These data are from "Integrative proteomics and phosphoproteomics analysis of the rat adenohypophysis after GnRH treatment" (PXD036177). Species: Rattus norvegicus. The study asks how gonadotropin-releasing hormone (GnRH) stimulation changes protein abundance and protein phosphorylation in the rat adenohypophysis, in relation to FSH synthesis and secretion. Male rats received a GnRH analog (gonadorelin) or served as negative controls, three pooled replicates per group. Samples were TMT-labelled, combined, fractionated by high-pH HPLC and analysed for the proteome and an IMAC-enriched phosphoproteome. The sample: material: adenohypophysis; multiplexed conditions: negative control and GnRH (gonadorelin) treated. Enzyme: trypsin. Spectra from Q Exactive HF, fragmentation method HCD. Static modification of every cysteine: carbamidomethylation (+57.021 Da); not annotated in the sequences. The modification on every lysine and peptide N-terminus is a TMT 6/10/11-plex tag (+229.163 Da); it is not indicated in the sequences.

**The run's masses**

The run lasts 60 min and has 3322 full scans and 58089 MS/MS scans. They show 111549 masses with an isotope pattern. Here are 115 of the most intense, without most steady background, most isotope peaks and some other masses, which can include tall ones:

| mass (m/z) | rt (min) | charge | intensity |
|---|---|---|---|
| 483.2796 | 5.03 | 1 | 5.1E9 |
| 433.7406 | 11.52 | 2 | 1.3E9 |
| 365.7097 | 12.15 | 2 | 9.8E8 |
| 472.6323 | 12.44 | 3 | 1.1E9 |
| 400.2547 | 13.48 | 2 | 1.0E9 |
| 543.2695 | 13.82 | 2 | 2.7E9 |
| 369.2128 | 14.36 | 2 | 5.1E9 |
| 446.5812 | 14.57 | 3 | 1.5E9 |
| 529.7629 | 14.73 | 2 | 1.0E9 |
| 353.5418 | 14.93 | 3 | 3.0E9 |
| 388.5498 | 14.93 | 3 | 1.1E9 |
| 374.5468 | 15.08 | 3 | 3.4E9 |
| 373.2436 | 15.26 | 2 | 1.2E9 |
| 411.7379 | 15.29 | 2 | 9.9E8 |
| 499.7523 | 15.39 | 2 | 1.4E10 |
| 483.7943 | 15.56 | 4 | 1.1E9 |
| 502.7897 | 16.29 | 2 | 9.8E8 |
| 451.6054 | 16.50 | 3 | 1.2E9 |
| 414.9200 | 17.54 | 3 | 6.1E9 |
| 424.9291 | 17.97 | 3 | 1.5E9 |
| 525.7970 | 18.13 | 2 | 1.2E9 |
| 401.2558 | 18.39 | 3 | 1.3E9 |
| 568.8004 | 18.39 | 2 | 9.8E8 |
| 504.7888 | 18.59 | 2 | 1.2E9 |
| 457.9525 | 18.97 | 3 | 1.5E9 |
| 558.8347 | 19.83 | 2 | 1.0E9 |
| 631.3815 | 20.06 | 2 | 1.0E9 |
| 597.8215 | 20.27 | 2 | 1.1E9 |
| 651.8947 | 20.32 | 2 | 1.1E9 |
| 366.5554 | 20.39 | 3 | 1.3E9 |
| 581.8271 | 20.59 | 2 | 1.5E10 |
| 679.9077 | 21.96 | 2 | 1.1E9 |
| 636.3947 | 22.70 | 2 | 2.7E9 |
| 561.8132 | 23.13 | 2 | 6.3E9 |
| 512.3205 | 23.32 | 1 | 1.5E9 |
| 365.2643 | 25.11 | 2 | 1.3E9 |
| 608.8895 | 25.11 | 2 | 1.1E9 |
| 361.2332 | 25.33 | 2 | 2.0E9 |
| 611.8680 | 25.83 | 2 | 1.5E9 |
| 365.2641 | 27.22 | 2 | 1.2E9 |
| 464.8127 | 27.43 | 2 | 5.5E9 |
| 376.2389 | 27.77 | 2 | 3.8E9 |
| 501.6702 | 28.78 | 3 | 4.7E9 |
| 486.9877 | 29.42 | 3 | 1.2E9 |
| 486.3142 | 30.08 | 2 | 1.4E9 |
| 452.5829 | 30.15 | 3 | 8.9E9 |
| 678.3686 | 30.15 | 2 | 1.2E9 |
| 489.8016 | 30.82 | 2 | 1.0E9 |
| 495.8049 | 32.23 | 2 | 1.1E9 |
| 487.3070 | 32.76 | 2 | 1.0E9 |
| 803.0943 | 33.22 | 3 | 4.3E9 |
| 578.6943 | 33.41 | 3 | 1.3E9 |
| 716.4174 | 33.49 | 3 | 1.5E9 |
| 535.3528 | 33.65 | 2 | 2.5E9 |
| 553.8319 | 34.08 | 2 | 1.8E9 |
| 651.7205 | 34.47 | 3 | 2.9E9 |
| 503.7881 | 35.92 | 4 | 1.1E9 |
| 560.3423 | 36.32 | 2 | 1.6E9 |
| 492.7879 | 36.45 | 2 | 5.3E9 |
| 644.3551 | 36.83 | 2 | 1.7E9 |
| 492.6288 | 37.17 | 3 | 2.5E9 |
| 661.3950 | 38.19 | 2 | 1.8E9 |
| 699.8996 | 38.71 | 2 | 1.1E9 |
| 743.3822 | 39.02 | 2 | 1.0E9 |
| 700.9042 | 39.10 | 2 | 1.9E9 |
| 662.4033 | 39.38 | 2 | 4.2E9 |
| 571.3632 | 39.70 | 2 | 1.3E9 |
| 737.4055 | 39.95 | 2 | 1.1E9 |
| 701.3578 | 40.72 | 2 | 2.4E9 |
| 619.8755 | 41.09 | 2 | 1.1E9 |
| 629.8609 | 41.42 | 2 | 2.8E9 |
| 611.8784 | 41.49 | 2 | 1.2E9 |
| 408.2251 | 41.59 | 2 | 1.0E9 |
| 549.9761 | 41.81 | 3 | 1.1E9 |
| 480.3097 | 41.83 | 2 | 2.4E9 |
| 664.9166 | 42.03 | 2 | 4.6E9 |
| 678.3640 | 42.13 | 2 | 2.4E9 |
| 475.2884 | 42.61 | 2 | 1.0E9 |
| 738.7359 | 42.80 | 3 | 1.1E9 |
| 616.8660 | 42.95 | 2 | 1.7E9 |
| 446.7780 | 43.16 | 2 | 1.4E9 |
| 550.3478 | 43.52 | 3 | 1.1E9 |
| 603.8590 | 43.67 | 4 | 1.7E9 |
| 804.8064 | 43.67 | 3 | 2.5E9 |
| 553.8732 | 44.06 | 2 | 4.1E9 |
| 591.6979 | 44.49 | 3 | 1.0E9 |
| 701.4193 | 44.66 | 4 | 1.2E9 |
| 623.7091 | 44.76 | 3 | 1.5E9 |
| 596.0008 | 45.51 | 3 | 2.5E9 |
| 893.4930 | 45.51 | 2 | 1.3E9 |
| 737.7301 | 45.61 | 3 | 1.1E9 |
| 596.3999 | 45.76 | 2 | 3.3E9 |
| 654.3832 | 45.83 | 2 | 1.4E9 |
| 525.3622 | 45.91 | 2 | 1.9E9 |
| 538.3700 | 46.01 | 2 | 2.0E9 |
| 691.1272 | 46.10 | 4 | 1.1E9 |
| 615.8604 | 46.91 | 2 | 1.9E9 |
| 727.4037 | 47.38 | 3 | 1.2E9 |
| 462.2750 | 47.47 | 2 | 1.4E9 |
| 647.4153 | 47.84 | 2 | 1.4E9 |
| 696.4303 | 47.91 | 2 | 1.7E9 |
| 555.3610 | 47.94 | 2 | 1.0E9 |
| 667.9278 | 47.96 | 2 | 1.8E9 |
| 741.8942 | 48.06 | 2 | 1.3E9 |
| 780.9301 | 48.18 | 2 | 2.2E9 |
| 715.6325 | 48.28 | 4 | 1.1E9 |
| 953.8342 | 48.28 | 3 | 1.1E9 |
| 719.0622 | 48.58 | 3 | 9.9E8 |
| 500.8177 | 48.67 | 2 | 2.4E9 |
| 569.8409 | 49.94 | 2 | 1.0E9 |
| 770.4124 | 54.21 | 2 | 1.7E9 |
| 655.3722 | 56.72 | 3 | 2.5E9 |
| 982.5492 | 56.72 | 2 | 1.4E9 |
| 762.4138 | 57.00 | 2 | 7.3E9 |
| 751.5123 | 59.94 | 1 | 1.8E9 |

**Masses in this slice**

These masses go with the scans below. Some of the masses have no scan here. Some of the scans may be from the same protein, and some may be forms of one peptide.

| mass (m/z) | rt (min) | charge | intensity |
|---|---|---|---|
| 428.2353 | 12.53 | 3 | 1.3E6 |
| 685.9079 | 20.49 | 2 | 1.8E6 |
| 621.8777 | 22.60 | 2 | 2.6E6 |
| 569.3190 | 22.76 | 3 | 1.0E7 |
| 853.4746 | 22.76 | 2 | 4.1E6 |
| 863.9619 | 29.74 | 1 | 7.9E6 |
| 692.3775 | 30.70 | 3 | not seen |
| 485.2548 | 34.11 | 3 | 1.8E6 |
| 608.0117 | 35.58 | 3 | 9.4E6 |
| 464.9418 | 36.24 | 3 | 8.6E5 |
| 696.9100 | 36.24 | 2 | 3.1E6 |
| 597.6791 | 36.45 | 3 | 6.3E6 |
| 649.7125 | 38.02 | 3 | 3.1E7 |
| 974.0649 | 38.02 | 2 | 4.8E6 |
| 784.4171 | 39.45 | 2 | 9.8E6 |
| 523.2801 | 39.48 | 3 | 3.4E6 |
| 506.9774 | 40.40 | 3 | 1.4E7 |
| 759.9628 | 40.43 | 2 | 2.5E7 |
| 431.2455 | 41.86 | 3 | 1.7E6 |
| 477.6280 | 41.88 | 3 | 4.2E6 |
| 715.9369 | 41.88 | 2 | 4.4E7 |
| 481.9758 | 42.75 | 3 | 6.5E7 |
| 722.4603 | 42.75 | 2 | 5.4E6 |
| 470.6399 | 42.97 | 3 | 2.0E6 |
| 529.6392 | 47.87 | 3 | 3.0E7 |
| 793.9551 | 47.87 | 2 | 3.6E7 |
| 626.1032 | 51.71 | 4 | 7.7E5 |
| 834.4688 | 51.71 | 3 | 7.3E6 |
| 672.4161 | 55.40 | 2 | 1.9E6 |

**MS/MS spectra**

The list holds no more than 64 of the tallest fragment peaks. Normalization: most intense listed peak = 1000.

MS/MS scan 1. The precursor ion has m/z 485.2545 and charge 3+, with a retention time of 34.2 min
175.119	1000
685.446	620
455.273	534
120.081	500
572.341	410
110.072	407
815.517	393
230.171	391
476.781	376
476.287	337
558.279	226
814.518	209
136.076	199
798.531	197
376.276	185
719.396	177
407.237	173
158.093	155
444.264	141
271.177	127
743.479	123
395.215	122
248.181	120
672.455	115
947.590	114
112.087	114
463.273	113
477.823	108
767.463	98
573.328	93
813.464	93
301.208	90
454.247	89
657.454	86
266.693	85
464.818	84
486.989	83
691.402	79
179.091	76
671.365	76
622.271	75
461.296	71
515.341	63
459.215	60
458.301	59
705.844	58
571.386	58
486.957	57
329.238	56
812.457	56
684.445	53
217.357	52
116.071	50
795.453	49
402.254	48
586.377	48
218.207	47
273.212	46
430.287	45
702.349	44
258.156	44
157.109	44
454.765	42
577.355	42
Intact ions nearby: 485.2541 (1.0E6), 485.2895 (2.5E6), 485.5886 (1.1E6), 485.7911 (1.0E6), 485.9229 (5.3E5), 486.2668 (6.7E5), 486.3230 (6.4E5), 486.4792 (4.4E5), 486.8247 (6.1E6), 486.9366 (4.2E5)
Peak annotations: 175.119 = y1, 459.215 = y3, 622.271 = y4, 329.238 = b1, 444.264 = b2, 719.396 = b4, 157.109 = y1-18, 158.093 = y1-17, 258.156 = y2-64, 395.215 = y3-64, 558.279 = y4-64, 671.365 = y5-64, 691.402 = a4, 110.072 = immonium H, 112.087 = immonium R-17, 120.081 = immonium F, 136.076 = immonium Y, 230.171 = intact tag
Potential peptides:
1. VDQFLYHM(+15.99)R (prob. 99%)

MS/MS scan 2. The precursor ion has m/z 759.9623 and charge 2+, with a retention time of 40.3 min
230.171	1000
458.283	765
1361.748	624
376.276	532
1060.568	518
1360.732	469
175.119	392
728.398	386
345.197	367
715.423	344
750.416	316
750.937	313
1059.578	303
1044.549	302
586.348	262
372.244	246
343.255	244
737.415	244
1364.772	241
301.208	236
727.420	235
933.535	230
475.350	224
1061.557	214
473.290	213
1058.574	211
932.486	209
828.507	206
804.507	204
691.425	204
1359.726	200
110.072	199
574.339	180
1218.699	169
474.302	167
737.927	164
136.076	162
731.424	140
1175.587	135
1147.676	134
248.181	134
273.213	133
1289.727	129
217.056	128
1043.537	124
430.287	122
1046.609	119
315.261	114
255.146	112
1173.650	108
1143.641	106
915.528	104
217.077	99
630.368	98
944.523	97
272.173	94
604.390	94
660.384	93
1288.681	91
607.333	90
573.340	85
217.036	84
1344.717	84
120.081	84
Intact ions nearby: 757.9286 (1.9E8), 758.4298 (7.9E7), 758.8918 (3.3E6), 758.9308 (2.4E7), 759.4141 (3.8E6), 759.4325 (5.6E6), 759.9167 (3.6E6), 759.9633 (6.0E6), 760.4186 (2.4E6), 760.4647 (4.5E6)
Peak annotations: 376.276 = y1, 475.350 = y2, 604.390 = y3, 691.425 = y4, 804.507 = y5, 933.535 = y6, 1147.676 = y8, 574.339 = y8^2+, 1218.699 = y9, 301.208 = b1, 372.244 = b2, 473.290 = b3, 715.423 = b5, 828.507 = b6, 915.528 = b7, 1143.641 = b9, 273.213 = a1, 230.171 = intact tag
Potential peptides:
1. AATLELSEVK (prob. 99%)

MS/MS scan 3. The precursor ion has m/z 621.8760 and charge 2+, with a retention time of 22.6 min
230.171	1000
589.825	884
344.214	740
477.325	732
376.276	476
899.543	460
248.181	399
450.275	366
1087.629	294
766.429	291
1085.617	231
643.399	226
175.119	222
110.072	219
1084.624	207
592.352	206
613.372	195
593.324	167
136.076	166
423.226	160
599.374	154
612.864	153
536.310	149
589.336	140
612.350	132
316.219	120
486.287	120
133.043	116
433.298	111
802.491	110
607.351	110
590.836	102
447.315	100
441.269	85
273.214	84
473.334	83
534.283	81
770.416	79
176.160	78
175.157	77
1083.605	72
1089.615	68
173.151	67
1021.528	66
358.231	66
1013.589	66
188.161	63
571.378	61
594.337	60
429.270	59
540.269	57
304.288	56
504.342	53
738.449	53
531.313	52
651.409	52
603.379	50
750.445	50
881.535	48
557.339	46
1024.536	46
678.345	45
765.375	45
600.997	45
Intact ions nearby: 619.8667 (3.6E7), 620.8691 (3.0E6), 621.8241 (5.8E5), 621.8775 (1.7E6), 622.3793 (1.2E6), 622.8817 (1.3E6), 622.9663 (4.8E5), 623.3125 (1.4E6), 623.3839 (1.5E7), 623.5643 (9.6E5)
Peak annotations: 376.276 = y1, 477.325 = y2, 592.352 = y3, 802.491 = y5, 899.543 = y6, 450.275 = y6^2+, 344.214 = b1, 441.269 = b2, 651.409 = b4, 766.429 = b5, 881.535 = y6-18, 316.219 = a1, 613.372 = parent-17^2+, 423.226 = int. PPIN(+0.98), 230.171 = intact tag
Potential peptides:
1. NPPIN(+0.98)TK (prob. 98%)

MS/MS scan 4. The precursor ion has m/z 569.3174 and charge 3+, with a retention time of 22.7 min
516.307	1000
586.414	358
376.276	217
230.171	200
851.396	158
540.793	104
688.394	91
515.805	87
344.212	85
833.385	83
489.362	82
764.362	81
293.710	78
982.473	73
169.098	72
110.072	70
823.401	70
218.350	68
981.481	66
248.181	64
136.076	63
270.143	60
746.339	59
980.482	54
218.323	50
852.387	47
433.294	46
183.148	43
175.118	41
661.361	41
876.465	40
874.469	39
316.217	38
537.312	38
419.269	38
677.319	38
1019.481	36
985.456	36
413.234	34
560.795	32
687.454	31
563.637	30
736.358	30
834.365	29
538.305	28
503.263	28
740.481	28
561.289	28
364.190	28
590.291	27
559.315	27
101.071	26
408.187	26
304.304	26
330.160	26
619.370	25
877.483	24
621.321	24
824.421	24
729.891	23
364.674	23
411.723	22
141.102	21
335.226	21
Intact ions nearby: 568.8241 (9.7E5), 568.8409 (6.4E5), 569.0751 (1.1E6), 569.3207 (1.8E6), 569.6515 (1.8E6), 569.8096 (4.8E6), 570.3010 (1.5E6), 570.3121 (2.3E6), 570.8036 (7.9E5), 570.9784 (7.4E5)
Peak annotations: 376.276 = y1, 489.362 = y2, 586.414 = y3, 293.710 = y3^2+, 687.454 = y4, 503.263 = b3, 590.291 = b4, 677.319 = b5, 764.362 = b6, 851.396 = b7, 1019.481 = b9, 335.226 = y4-18^2+, 740.481 = y5-18, 419.269 = y6-18^2+, 746.339 = b6-18, 833.385 = b7-18, 823.401 = a7, 563.637 = parent-17^3+, 270.143 = int. PAT, 230.171 = intact tag
Potential peptides:
1. GESSSSSPATPIK (prob. 99%)

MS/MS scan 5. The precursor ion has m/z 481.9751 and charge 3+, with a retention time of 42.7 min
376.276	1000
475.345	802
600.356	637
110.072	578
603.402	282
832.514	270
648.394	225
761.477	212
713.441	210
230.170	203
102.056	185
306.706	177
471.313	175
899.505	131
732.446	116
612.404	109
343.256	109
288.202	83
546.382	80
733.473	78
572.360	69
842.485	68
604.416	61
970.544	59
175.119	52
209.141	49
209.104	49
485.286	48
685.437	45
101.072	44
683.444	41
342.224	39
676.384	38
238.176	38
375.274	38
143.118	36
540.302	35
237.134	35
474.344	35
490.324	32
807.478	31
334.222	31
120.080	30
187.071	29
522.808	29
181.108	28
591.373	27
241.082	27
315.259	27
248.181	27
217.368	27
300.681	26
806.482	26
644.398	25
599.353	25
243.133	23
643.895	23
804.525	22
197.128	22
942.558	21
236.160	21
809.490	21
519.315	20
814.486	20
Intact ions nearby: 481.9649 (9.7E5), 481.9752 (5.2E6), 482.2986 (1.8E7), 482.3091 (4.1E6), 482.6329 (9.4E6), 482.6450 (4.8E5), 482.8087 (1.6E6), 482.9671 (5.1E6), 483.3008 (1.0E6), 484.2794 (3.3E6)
Peak annotations: 376.276 = y1, 475.345 = y2, 238.176 = y2^2+, 612.404 = y3, 306.706 = y3^2+, 683.444 = y4, 342.224 = y4^2+, 343.256 = b1, 490.324 = b2, 591.373 = b3, 648.394 = b4, 761.477 = b5, 832.514 = b6, 485.286 = b7^2+, 315.259 = a1, 804.525 = a6, 181.108 = int. AH-28, 209.104 = int. AH, 209.141 = int. HV-28, 237.134 = int. HV, 110.072 = immonium H, 120.080 = immonium F, 230.170 = intact tag
Potential peptides:
1. LFTGLAHVK (prob. 99%)

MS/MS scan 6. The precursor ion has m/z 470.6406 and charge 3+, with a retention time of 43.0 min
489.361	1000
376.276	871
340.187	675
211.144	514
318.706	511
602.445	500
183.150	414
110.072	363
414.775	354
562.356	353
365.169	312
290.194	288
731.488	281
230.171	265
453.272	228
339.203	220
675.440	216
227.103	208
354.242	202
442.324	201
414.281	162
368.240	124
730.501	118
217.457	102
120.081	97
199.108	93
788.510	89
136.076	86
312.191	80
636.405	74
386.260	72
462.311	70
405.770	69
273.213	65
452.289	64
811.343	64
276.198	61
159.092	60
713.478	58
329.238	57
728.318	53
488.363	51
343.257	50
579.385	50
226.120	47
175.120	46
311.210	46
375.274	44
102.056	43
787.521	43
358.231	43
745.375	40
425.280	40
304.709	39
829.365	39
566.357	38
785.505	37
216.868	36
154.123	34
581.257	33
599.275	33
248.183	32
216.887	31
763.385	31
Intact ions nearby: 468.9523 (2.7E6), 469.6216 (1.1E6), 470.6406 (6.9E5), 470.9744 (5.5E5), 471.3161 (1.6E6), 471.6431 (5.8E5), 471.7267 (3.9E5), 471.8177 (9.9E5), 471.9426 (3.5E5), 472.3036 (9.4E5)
Peak annotations: 376.276 = y1, 562.356 = y2, 675.440 = y3, 329.238 = b1, 442.324 = b2, 579.385 = b3, 290.194 = b3^2+, 636.405 = b4, 318.706 = b4^2+, 368.240 = b5^2+, 110.072 = immonium H, 159.092 = immonium W, 230.171 = intact tag
Potential peptides:
1. VLHGVLWK (prob. 99%)

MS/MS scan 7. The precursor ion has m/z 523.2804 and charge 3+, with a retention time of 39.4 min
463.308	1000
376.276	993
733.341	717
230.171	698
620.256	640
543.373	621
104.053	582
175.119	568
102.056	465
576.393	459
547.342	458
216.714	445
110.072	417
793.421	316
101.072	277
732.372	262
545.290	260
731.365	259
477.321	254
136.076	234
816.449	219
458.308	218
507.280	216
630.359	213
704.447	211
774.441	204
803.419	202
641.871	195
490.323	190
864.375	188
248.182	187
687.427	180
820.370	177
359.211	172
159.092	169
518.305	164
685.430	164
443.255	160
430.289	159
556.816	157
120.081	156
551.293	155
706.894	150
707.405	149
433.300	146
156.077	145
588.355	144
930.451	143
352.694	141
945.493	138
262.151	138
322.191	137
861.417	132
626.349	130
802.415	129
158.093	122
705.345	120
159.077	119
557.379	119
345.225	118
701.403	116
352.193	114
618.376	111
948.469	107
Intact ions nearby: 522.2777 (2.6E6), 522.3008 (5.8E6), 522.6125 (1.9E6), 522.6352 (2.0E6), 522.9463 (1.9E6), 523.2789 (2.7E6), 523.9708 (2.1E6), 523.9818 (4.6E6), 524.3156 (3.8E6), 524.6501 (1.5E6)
Peak annotations: 376.276 = y1, 463.308 = y2, 576.393 = y3, 704.447 = y4, 620.256 = b3, 733.341 = b4, 864.375 = b5, 687.427 = y4-17, 705.345 = a4, 101.072 = immonium Q, 104.053 = immonium M, 230.171 = intact tag
Potential peptides:
1. DDCLMQLSK (prob. 99%)

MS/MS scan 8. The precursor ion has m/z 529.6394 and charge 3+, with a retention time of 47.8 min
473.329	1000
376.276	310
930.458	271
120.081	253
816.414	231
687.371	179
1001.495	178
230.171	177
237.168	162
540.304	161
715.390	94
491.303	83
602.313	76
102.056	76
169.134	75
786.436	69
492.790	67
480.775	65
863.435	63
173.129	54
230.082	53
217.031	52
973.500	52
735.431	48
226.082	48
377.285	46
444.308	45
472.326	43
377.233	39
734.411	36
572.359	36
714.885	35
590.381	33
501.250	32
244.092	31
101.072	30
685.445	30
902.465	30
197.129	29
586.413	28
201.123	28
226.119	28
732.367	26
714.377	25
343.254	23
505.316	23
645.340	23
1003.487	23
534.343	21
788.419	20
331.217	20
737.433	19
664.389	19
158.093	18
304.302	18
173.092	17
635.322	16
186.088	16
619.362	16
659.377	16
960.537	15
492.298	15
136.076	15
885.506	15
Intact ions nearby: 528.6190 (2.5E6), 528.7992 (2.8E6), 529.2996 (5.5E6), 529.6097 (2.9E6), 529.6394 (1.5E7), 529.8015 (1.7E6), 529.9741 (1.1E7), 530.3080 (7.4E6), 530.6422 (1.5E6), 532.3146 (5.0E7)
Peak annotations: 376.276 = y1, 473.329 = y2, 237.168 = y2^2+, 586.413 = y3, 540.304 = b2, 687.371 = b3, 816.414 = b4, 930.458 = b5, 1001.495 = b6, 659.377 = a3, 788.419 = a4, 902.465 = a5, 973.500 = a6, 158.093 = int. NA-28, 186.088 = int. NA, 226.082 = int. EN-18, 244.092 = int. EN, 102.056 = immonium E, 120.081 = immonium F, 136.076 = immonium Y, 230.171 = intact tag
Potential peptides:
1. FYFENALPK (prob. 99%)

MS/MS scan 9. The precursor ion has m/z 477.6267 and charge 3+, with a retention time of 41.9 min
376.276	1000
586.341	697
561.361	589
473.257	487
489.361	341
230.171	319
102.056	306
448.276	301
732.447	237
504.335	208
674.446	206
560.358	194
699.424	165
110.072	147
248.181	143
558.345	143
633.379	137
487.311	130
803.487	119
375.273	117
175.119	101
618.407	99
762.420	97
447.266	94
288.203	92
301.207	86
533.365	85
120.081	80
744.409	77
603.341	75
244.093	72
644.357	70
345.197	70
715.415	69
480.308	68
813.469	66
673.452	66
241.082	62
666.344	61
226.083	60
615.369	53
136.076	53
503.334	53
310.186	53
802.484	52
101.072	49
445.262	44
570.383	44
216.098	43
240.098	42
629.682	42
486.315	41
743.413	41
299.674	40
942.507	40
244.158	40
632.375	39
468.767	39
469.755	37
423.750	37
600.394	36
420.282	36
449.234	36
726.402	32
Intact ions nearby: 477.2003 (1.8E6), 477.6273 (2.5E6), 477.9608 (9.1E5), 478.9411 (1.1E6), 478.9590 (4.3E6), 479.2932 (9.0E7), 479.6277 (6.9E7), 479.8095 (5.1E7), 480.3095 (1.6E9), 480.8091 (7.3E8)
Peak annotations: 376.276 = y1, 489.361 = y2, 618.407 = y3, 732.447 = y4, 345.197 = b1, 473.257 = b2, 586.341 = b3, 699.424 = b4, 813.469 = b5, 942.507 = b6, 600.394 = y3-18, 715.415 = y4-17, 445.262 = a2, 558.345 = a3, 216.098 = int. NE-28, 226.083 = int. NE-18, 244.093 = int. NE, 101.072 = immonium Q, 102.056 = immonium E, 230.171 = intact tag
Potential peptides:
1. DQLINELK (prob. 99%)

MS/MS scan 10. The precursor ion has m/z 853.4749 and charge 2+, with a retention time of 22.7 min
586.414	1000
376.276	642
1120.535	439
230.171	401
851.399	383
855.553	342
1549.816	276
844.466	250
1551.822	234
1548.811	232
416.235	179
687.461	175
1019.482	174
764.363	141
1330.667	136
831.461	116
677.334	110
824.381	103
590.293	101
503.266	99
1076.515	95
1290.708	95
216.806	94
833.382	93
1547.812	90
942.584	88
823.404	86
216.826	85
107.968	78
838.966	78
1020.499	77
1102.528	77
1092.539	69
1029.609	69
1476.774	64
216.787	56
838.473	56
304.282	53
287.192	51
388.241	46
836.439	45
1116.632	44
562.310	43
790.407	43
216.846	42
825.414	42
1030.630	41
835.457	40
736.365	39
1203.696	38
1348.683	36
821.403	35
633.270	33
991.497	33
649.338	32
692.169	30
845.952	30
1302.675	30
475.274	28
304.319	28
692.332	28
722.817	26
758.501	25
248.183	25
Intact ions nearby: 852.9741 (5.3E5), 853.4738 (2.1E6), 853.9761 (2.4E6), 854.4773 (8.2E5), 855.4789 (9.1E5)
Same neutral mass as scan 4, at another charge and at about the same time. Recurring here: scan 4's b4, b5, b6, b7, b9, y1, y3 and y4.
Peak annotations: 376.276 = y1, 586.414 = y3, 687.461 = y4, 758.501 = y5, 855.553 = y6, 942.584 = y7, 1029.609 = y8, 1116.632 = y9, 1203.696 = y10, 1290.708 = y11, 287.192 = b1, 416.235 = b2, 503.266 = b3, 590.293 = b4, 677.334 = b5, 764.363 = b6, 851.399 = b7, 1019.482 = b9, 1120.535 = b10, 1330.667 = b12, 833.382 = b7-18, 1102.528 = b10-18, 388.241 = a2, 475.274 = a3, 649.338 = a5, 736.365 = a6, 823.404 = a7, 991.497 = a9, 1092.539 = a10, 1302.675 = a12, 844.466 = parent-18^2+, 230.171 = intact tag
Potential peptides:
1. GESSSSSPATPIK (prob. 99%)

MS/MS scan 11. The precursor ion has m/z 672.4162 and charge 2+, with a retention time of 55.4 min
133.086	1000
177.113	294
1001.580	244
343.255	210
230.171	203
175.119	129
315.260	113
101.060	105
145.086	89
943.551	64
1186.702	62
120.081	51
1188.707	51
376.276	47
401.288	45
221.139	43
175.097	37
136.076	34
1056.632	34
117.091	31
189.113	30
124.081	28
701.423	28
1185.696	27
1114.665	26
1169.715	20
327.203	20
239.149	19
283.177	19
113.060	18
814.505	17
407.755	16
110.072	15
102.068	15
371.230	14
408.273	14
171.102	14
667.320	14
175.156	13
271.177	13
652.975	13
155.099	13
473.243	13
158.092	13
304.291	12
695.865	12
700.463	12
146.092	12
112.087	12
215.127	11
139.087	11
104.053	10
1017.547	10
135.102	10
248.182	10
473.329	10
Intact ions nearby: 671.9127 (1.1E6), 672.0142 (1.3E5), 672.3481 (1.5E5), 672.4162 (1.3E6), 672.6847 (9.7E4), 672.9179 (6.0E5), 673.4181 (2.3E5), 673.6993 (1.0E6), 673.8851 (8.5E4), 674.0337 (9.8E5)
Peak annotations: 175.119 = y1, 401.288 = y3, 1001.580 = y8, 343.255 = b1, 701.423 = b4, 814.505 = b5, 943.551 = b6, 1056.632 = b7, 1169.715 = b8, 158.092 = y1-17, 271.177 = y2-17, 315.260 = a1, 112.087 = immonium R-17, 120.081 = immonium F, 230.171 = intact tag
Potential peptides:
1. LPNFLELIR (prob. 98%)

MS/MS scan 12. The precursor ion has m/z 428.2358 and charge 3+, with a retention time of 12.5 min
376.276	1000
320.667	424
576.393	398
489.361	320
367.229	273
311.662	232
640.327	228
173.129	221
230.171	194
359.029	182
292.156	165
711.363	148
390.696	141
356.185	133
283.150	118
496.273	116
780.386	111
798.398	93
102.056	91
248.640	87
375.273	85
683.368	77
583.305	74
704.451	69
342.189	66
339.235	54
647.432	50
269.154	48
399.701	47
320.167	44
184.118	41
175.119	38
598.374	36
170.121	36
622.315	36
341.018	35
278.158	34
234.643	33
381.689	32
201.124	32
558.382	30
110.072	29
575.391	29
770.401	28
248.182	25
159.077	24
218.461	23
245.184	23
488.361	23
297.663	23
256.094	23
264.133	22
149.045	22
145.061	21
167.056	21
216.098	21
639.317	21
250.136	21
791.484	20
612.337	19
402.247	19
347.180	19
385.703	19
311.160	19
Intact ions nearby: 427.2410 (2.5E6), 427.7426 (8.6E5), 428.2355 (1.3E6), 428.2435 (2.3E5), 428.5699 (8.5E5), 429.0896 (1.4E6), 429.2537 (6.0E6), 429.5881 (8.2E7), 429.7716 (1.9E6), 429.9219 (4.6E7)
Peak annotations: 175.119 = y1, 402.247 = y3, 598.374 = y5, 367.229 = b1, 184.118 = b1^2+, 264.133 = b2^2+, 339.235 = a1, 110.072 = immonium H, 230.171 = intact tag
Potential peptides:
1. HCASPVLNR (prob. 90%)

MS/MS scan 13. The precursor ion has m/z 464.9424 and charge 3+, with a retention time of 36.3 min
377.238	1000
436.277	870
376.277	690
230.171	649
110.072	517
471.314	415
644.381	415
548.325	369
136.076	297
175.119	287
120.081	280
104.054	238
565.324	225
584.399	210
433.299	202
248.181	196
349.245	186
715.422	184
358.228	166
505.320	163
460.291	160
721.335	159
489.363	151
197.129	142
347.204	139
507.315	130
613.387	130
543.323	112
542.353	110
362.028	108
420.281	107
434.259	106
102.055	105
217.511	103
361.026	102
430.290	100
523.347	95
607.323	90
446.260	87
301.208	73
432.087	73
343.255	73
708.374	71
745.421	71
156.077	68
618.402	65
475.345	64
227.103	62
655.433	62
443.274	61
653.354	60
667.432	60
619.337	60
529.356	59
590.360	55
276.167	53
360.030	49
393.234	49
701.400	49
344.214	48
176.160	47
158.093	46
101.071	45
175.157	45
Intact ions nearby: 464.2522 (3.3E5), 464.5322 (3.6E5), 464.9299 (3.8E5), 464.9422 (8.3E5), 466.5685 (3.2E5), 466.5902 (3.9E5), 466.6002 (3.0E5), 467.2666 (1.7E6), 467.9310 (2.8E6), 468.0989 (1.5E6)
Peak annotations: 175.119 = y1, 276.167 = y2, 347.204 = y3, 460.291 = y4, 607.323 = y5, 708.374 = y6, 358.228 = b2, 471.314 = b3, 584.399 = b4, 158.093 = y1-17, 543.323 = y5-64, 745.421 = y7-64, 667.432 = b5-18, 104.054 = immonium M, 230.171 = intact tag
Potential peptides:
1. GAILTTM(+15.99)LATR (prob. 99%)

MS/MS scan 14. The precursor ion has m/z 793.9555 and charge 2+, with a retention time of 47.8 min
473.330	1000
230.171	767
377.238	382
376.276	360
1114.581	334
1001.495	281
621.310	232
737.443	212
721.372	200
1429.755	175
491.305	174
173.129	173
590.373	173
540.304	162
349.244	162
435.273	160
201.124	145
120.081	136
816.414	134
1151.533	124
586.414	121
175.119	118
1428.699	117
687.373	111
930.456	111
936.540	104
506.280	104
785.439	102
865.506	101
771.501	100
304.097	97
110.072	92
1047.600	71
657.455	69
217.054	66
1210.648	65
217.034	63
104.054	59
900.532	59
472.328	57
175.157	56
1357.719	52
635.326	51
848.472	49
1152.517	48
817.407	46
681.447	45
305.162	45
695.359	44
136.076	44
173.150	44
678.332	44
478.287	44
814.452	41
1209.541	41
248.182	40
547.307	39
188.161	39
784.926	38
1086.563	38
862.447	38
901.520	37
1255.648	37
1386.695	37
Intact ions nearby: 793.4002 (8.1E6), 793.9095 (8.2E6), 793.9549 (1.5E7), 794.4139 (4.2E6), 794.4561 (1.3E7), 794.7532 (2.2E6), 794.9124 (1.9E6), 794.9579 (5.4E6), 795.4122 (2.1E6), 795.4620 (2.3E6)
Same neutral mass as scan 8, in a different charge state and at about the same time. Shared peaks include scan 8's b2, b3, b4, b5, b6, y1, y2 and y3.
Peak annotations: 376.276 = y1, 473.330 = y2, 586.414 = y3, 657.455 = y4, 771.501 = y5, 900.532 = y6, 1047.600 = y7, 377.238 = b1, 540.304 = b2, 687.373 = b3, 816.414 = b4, 930.456 = b5, 1001.495 = b6, 1114.581 = b7, 349.244 = a1, 785.439 = parent-17^2+, 120.081 = immonium F, 136.076 = immonium Y, 230.171 = intact tag
Potential peptides:
1. FYFENALPK (prob. 99%)

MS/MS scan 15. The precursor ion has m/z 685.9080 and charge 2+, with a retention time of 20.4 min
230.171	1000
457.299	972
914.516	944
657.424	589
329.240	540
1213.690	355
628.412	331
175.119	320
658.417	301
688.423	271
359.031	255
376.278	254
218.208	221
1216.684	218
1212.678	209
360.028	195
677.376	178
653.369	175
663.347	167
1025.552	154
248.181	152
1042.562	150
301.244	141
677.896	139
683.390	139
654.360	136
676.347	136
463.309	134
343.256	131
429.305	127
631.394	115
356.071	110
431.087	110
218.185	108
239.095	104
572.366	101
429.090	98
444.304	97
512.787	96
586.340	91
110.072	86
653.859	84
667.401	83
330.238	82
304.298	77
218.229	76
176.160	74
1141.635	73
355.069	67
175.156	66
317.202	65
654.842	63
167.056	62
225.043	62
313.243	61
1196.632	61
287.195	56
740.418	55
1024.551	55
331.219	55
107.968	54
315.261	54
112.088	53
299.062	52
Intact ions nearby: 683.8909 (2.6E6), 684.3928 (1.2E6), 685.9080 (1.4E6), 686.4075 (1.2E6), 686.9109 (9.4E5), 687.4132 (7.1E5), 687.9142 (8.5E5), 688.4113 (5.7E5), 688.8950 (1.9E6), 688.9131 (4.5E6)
Peak annotations: 376.278 = y1, 463.309 = y2, 631.394 = y4, 688.423 = y5, 914.516 = y7, 329.240 = b1, 457.299 = b2, 683.390 = b4, 740.418 = b5, 1025.552 = y8-17, 512.787 = y8-18^2+, 301.244 = a1, 429.305 = a2, 230.171 = intact tag
Potential peptides:
1. VQPEGPASK (prob. 99%)

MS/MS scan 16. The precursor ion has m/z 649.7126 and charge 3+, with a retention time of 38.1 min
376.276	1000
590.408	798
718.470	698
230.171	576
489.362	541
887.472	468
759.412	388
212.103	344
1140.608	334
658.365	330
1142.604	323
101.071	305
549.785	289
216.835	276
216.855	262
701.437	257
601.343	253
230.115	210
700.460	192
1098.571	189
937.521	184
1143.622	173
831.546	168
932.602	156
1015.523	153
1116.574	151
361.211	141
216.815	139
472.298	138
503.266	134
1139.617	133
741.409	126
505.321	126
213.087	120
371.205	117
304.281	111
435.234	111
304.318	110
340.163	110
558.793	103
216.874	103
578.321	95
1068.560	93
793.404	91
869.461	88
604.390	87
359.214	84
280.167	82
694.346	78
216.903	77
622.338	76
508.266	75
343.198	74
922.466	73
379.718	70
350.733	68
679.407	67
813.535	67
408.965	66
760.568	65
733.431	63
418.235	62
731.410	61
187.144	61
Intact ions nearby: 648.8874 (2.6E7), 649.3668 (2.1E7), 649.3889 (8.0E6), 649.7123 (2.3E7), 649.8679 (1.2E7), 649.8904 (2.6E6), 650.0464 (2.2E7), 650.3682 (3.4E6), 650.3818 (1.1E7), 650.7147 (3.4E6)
Peak annotations: 376.276 = y1, 489.362 = y2, 590.408 = y3, 718.470 = y4, 831.546 = y5, 932.602 = y6, 359.214 = b1, 472.298 = b2, 601.343 = b3, 658.365 = b4, 759.412 = b5, 887.472 = b6, 1015.523 = b7, 1116.574 = b8, 700.460 = y4-18, 701.437 = y4-17, 350.733 = y4-18^2+, 813.535 = y5-18, 741.409 = b5-18, 869.461 = b6-18, 1098.571 = b8-18, 212.103 = int. TQ-18, 230.115 = int. TQ, 343.198 = int. QTL, 101.071 = immonium Q, 230.171 = intact tag
Potential peptides:
1. ELEGTQQTLQTIK (prob. 99%)

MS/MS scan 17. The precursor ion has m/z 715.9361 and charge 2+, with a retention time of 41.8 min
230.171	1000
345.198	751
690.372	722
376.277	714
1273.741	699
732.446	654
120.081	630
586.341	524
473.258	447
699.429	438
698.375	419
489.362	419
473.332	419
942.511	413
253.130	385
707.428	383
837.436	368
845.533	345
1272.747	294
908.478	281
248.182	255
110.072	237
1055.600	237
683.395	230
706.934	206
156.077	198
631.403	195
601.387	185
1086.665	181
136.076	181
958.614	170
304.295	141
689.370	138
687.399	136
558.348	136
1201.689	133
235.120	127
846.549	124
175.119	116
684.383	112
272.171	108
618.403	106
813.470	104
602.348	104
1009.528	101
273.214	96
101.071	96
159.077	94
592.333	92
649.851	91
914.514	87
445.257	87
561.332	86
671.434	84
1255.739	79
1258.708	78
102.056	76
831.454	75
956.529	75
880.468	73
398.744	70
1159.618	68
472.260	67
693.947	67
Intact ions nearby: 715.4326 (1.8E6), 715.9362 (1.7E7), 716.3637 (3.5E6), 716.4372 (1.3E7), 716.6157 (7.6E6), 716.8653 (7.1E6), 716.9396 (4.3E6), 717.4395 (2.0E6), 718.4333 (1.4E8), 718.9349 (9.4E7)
Same neutral mass as scan 9, in a different charge state and at about the same time. Recurring here: scan 9's b3, b4, b5, b6, y1, y2, y3 and y4.
Peak annotations: 376.277 = y1, 489.362 = y2, 618.403 = y3, 732.446 = y4, 845.533 = y5, 958.614 = y6, 1086.665 = y7, 345.198 = b1, 473.258 = b2, 586.341 = b3, 699.429 = b4, 813.470 = b5, 942.511 = b6, 1055.600 = b7, 445.257 = a2, 558.348 = a3, 671.434 = a4, 914.514 = a6, 706.934 = parent-18^2+, 707.428 = parent-17^2+, 101.071 = immonium Q, 102.056 = immonium E, 230.171 = intact tag
Potential peptides:
1. DQLINELK (prob. 99%)

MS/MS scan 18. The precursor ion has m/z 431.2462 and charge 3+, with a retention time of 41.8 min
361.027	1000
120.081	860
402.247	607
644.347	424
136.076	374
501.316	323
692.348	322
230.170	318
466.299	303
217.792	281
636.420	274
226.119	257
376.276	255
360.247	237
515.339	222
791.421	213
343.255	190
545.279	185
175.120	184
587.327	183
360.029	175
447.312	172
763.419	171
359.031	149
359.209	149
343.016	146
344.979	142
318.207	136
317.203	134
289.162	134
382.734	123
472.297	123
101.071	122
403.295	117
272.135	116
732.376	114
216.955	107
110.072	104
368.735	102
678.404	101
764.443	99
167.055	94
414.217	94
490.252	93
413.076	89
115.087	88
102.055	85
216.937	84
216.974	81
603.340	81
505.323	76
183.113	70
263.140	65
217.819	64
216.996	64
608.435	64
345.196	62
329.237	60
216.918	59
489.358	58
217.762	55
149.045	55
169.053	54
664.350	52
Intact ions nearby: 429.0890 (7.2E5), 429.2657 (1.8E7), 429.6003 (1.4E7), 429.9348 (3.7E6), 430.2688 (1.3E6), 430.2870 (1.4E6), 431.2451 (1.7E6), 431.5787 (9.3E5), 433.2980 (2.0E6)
Peak annotations: 175.120 = y1, 289.162 = y2, 402.247 = y3, 501.316 = y4, 359.209 = b1, 472.297 = b2, 587.327 = b3, 644.347 = b4, 791.421 = b5, 272.135 = y2-17, 763.419 = a5, 102.055 = immonium E, 120.081 = immonium F, 230.170 = intact tag
Potential peptides:
1. EIDGFVLNR (prob. 99%)

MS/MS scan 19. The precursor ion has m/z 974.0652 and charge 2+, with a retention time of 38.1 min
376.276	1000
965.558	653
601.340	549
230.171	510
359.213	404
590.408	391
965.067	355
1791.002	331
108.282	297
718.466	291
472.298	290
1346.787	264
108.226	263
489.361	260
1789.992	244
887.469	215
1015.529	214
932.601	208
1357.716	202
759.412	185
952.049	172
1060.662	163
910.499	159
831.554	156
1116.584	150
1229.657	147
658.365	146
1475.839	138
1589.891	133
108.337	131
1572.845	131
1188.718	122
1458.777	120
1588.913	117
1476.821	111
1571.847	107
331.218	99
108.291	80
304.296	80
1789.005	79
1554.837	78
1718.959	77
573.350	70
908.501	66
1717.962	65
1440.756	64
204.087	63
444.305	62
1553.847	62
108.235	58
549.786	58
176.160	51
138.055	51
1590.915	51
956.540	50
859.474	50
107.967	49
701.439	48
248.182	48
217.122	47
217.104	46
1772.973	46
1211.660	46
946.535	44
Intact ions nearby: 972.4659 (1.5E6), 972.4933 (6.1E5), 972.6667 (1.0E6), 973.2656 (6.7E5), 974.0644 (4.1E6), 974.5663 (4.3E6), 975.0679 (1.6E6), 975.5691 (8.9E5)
The same neutral mass as scan 16, in a different charge state and at about the same time. The peaks in common include scan 16's b7, b8, y1, y2, y3, y4, y5 and y6.
Peak annotations: 376.276 = y1, 489.361 = y2, 590.408 = y3, 718.466 = y4, 831.554 = y5, 932.601 = y6, 1060.662 = y7, 1188.718 = y8, 1346.787 = y10, 1475.839 = y11, 1588.913 = y12, 359.213 = b1, 472.298 = b2, 601.340 = b3, 658.365 = b4, 759.412 = b5, 887.469 = b6, 1015.529 = b7, 1116.584 = b8, 1229.657 = b9, 1357.716 = b10, 1458.777 = b11, 1571.847 = b12, 701.439 = y4-17, 1211.660 = b9-18, 1440.756 = b11-18, 1553.847 = b12-18, 1554.837 = b12-17, 331.218 = a1, 444.305 = a2, 573.350 = a3, 859.474 = a6, 965.067 = parent-18^2+, 965.558 = parent-17^2+, 230.171 = intact tag, 1572.845 = b12 isotope
Potential peptides:
1. ELEGTQQTLQTIK (prob. 99%)

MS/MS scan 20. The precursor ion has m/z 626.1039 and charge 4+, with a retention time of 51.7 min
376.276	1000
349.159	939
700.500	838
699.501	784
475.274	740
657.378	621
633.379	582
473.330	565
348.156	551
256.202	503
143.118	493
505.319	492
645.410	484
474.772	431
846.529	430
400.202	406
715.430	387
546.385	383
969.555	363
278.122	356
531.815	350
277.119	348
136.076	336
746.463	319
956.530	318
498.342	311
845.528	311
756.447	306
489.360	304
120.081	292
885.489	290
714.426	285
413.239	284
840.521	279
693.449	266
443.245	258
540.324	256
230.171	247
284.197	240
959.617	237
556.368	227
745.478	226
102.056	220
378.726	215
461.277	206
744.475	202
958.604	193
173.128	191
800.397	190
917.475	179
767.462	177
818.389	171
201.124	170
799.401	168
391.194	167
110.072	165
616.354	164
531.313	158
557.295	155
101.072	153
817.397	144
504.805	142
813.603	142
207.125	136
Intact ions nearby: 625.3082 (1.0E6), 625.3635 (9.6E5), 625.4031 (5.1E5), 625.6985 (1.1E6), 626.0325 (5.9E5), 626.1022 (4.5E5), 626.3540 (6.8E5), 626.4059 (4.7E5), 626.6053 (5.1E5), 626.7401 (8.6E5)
Peak annotations: 376.276 = y1, 505.319 = y2, 633.379 = y3, 746.463 = y4, 657.378 = b4, 756.447 = b5, 885.489 = b6, 956.530 = b7, 616.354 = y3-17, 101.072 = immonium Q, 102.056 = immonium E, 230.171 = intact tag
Potential peptides:
1. LEGQVEALSLEASQALQEK (prob. 90%)

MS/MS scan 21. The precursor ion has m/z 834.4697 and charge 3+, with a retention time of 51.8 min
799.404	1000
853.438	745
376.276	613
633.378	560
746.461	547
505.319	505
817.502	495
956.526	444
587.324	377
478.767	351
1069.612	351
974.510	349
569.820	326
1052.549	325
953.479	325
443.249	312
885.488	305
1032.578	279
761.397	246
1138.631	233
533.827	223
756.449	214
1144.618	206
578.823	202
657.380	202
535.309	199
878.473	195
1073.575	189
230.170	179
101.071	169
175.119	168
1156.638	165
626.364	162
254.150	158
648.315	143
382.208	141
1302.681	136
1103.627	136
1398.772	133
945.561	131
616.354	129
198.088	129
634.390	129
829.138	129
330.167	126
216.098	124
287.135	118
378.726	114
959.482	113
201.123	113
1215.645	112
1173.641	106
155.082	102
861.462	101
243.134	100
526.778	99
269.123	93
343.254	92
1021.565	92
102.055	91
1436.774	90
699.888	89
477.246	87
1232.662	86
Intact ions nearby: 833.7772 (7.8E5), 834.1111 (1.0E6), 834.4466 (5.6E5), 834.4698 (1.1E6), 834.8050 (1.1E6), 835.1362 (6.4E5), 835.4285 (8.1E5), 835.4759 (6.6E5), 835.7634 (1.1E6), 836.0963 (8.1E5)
The same neutral mass as scan 20, in a different charge state and at about the same time. The peaks in common include that scan's b4, b5, b6, b7, y1, y2, y3 and y4.
Peak annotations: 376.276 = y1, 505.319 = y2, 633.378 = y3, 746.461 = y4, 817.502 = y5, 945.561 = y6, 1103.627 = y8, 1232.662 = y9, 343.254 = b1, 657.380 = b4, 756.449 = b5, 885.488 = b6, 956.526 = b7, 1069.612 = b8, 1156.638 = b9, 1398.772 = b11, 616.354 = y3-17, 1215.645 = y9-17, 1138.631 = b9-18, 269.123 = int. ASQ-18, 287.135 = int. ASQ, 330.167 = int. SLE, 443.249 = int. LSLE, 101.071 = immonium Q, 102.055 = immonium E, 230.170 = intact tag
Potential peptides:
1. LEGQVEALSLEASQALQEK (prob. 99%)

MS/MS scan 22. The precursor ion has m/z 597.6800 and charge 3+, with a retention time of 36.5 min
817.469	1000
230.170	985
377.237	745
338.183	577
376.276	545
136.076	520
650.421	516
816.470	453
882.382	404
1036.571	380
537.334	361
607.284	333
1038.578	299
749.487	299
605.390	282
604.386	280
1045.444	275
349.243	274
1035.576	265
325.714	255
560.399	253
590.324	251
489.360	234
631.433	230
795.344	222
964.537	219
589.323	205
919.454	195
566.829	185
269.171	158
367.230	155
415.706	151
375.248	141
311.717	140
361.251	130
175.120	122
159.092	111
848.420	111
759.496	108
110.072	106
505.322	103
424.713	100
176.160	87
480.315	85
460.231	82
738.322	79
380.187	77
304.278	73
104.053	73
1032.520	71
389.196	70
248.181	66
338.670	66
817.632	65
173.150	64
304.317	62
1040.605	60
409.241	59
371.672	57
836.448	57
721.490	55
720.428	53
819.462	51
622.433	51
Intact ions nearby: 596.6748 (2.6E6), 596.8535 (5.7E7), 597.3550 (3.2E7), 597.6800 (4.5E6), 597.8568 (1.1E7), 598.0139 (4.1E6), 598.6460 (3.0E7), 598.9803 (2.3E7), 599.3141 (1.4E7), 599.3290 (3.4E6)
Peak annotations: 376.276 = y1, 489.360 = y2, 560.399 = y3, 631.433 = y4, 759.496 = y5, 848.420 = b6, 919.454 = b7, 104.053 = immonium M, 230.170 = intact tag
Potential peptides:
1. QGNM(+15.99)TAALQAALK (prob. 90%)
Probable second peptide in the scan: HIGLVYSGMGPDYR [z=3] - 175.120 = y1, 338.183 = y2, 480.315 = b2, 537.334 = b3, 607.284 = y5, 650.421 = b4, 738.322 = y6, 749.487 = b5, 795.344 = y7, 882.382 = y8, 1045.444 = y9

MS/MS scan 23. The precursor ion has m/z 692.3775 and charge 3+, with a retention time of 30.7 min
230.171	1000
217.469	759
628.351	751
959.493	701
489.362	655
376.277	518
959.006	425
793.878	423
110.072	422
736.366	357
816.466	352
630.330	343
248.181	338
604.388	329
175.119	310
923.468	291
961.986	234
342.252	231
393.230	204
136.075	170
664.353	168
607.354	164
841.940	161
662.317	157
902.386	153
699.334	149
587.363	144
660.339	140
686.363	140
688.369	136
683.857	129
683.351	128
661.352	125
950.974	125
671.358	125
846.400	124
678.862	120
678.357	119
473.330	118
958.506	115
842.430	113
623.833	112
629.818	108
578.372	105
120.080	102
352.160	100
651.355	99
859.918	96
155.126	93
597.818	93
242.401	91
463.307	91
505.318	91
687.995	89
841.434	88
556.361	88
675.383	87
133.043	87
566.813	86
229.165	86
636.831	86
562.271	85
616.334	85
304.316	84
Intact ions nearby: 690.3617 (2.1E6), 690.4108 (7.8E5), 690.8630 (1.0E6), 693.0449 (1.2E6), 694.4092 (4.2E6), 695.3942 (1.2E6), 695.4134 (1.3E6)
Peak annotations: 376.277 = y1, 489.362 = y2, 604.388 = y3, 816.466 = y5, 587.363 = y6^2+, 841.940 = y10^2+, 393.230 = b1, 902.386 = b5, 630.330 = b6^2+, 678.862 = b7^2+, 736.366 = b8^2+, 793.878 = b9^2+, 578.372 = y6-18^2+, 841.434 = b10-18^2+, 686.363 = parent-18^3+, 133.043 = immonium C(cam), 136.075 = immonium Y, 230.171 = intact tag
Potential peptides:
1. YCGYEKPDDIK (prob. 99%)

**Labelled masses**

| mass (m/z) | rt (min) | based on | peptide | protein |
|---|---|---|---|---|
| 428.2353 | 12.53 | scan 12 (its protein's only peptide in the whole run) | HCASPVLNR | Spata6 (rests on one peptide) |
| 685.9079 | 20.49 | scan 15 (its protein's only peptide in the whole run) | VQPEGPASK | Erbin (rests on one peptide) |
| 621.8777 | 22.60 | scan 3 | NPPIN(+0.98)TK | Arpc5 |
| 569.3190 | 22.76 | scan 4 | GESSSSSPATPIK | Golga3 |
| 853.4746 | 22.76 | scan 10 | GESSSSSPATPIK | Golga3 |
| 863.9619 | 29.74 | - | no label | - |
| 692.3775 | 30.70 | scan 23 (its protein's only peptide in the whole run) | YCGYEKPDDIK | Bmp1 (rests on one peptide) |
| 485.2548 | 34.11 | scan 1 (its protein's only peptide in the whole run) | VDQFLYHM(+15.99)R | Hk2 (rests on one peptide) |
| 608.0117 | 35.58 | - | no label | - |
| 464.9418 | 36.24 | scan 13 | GAILTTM(+15.99)LATR | Camk2d (or a close relative) |
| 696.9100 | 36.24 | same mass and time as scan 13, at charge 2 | GAILTTM(+15.99)LATR | Camk2d (or a close relative) |
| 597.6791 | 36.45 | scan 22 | QGNM(+15.99)TAALQAALK | Arpc5 |
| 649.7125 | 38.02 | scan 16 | ELEGTQQTLQTIK | Golga3 |
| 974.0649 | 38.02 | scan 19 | ELEGTQQTLQTIK | Golga3 |
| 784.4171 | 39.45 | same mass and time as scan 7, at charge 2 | DDCLMQLSK | Cryl1 |
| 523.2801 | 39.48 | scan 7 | DDCLMQLSK | Cryl1 |
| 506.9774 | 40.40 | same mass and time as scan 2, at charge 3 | AATLELSEVK | Golga3 |
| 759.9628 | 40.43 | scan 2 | AATLELSEVK | Golga3 |
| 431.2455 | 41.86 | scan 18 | EIDGFVLNR | Cryl1 |
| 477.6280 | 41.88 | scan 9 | DQLINELK | Golga3 |
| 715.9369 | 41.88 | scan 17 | DQLINELK | Golga3 |
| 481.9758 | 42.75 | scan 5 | LFTGLAHVK | Cryl1 |
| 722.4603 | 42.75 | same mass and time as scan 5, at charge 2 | LFTGLAHVK | Cryl1 |
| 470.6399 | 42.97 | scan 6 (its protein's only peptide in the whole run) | VLHGVLWK | Trmt2a (rests on one peptide) |
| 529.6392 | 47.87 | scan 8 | FYFENALPK | Camk2d |
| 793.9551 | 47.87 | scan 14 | FYFENALPK | Camk2d |
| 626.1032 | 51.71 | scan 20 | LEGQVEALSLEASQALQEK | Golga3 |
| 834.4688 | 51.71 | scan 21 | LEGQVEALSLEASQALQEK | Golga3 |
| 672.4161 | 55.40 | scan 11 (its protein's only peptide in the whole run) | LPNFLELIR | Zcchc12 (rests on one peptide) |

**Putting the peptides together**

- Scans 2, 4, 9, 10, 16, 17, 19, 20 and 21: 5 peptides of Golgin A3 (Golga3, D3ZLD5). These scans cover residues 413-431, 859-866, 1207-1216, 1313-1325 and 1382-1394 of its 1487 residues.
- Scans 3 and 22: 2 peptides of Actin-related protein 2/3 complex subunit 5 (Arpc5, Q4KLF8). These scans cover residues 48-67 of its 151 residues.
- Scans 5, 7 and 18: 3 peptides of Lambda-crystallin homolog (Cryl1, Q811X6). These scans cover residues 131-139, 189-197 and 303-311 of its 319 residues.
- Scans 8, 13 and 14: 2 peptides of Calcium/calmodulin-dependent protein kinase type II subunit delta (Camk2d, P15791). These scans cover residues 302-312 and 431-439 of its 533 residues. 1 of the peptides could also come from a close relative.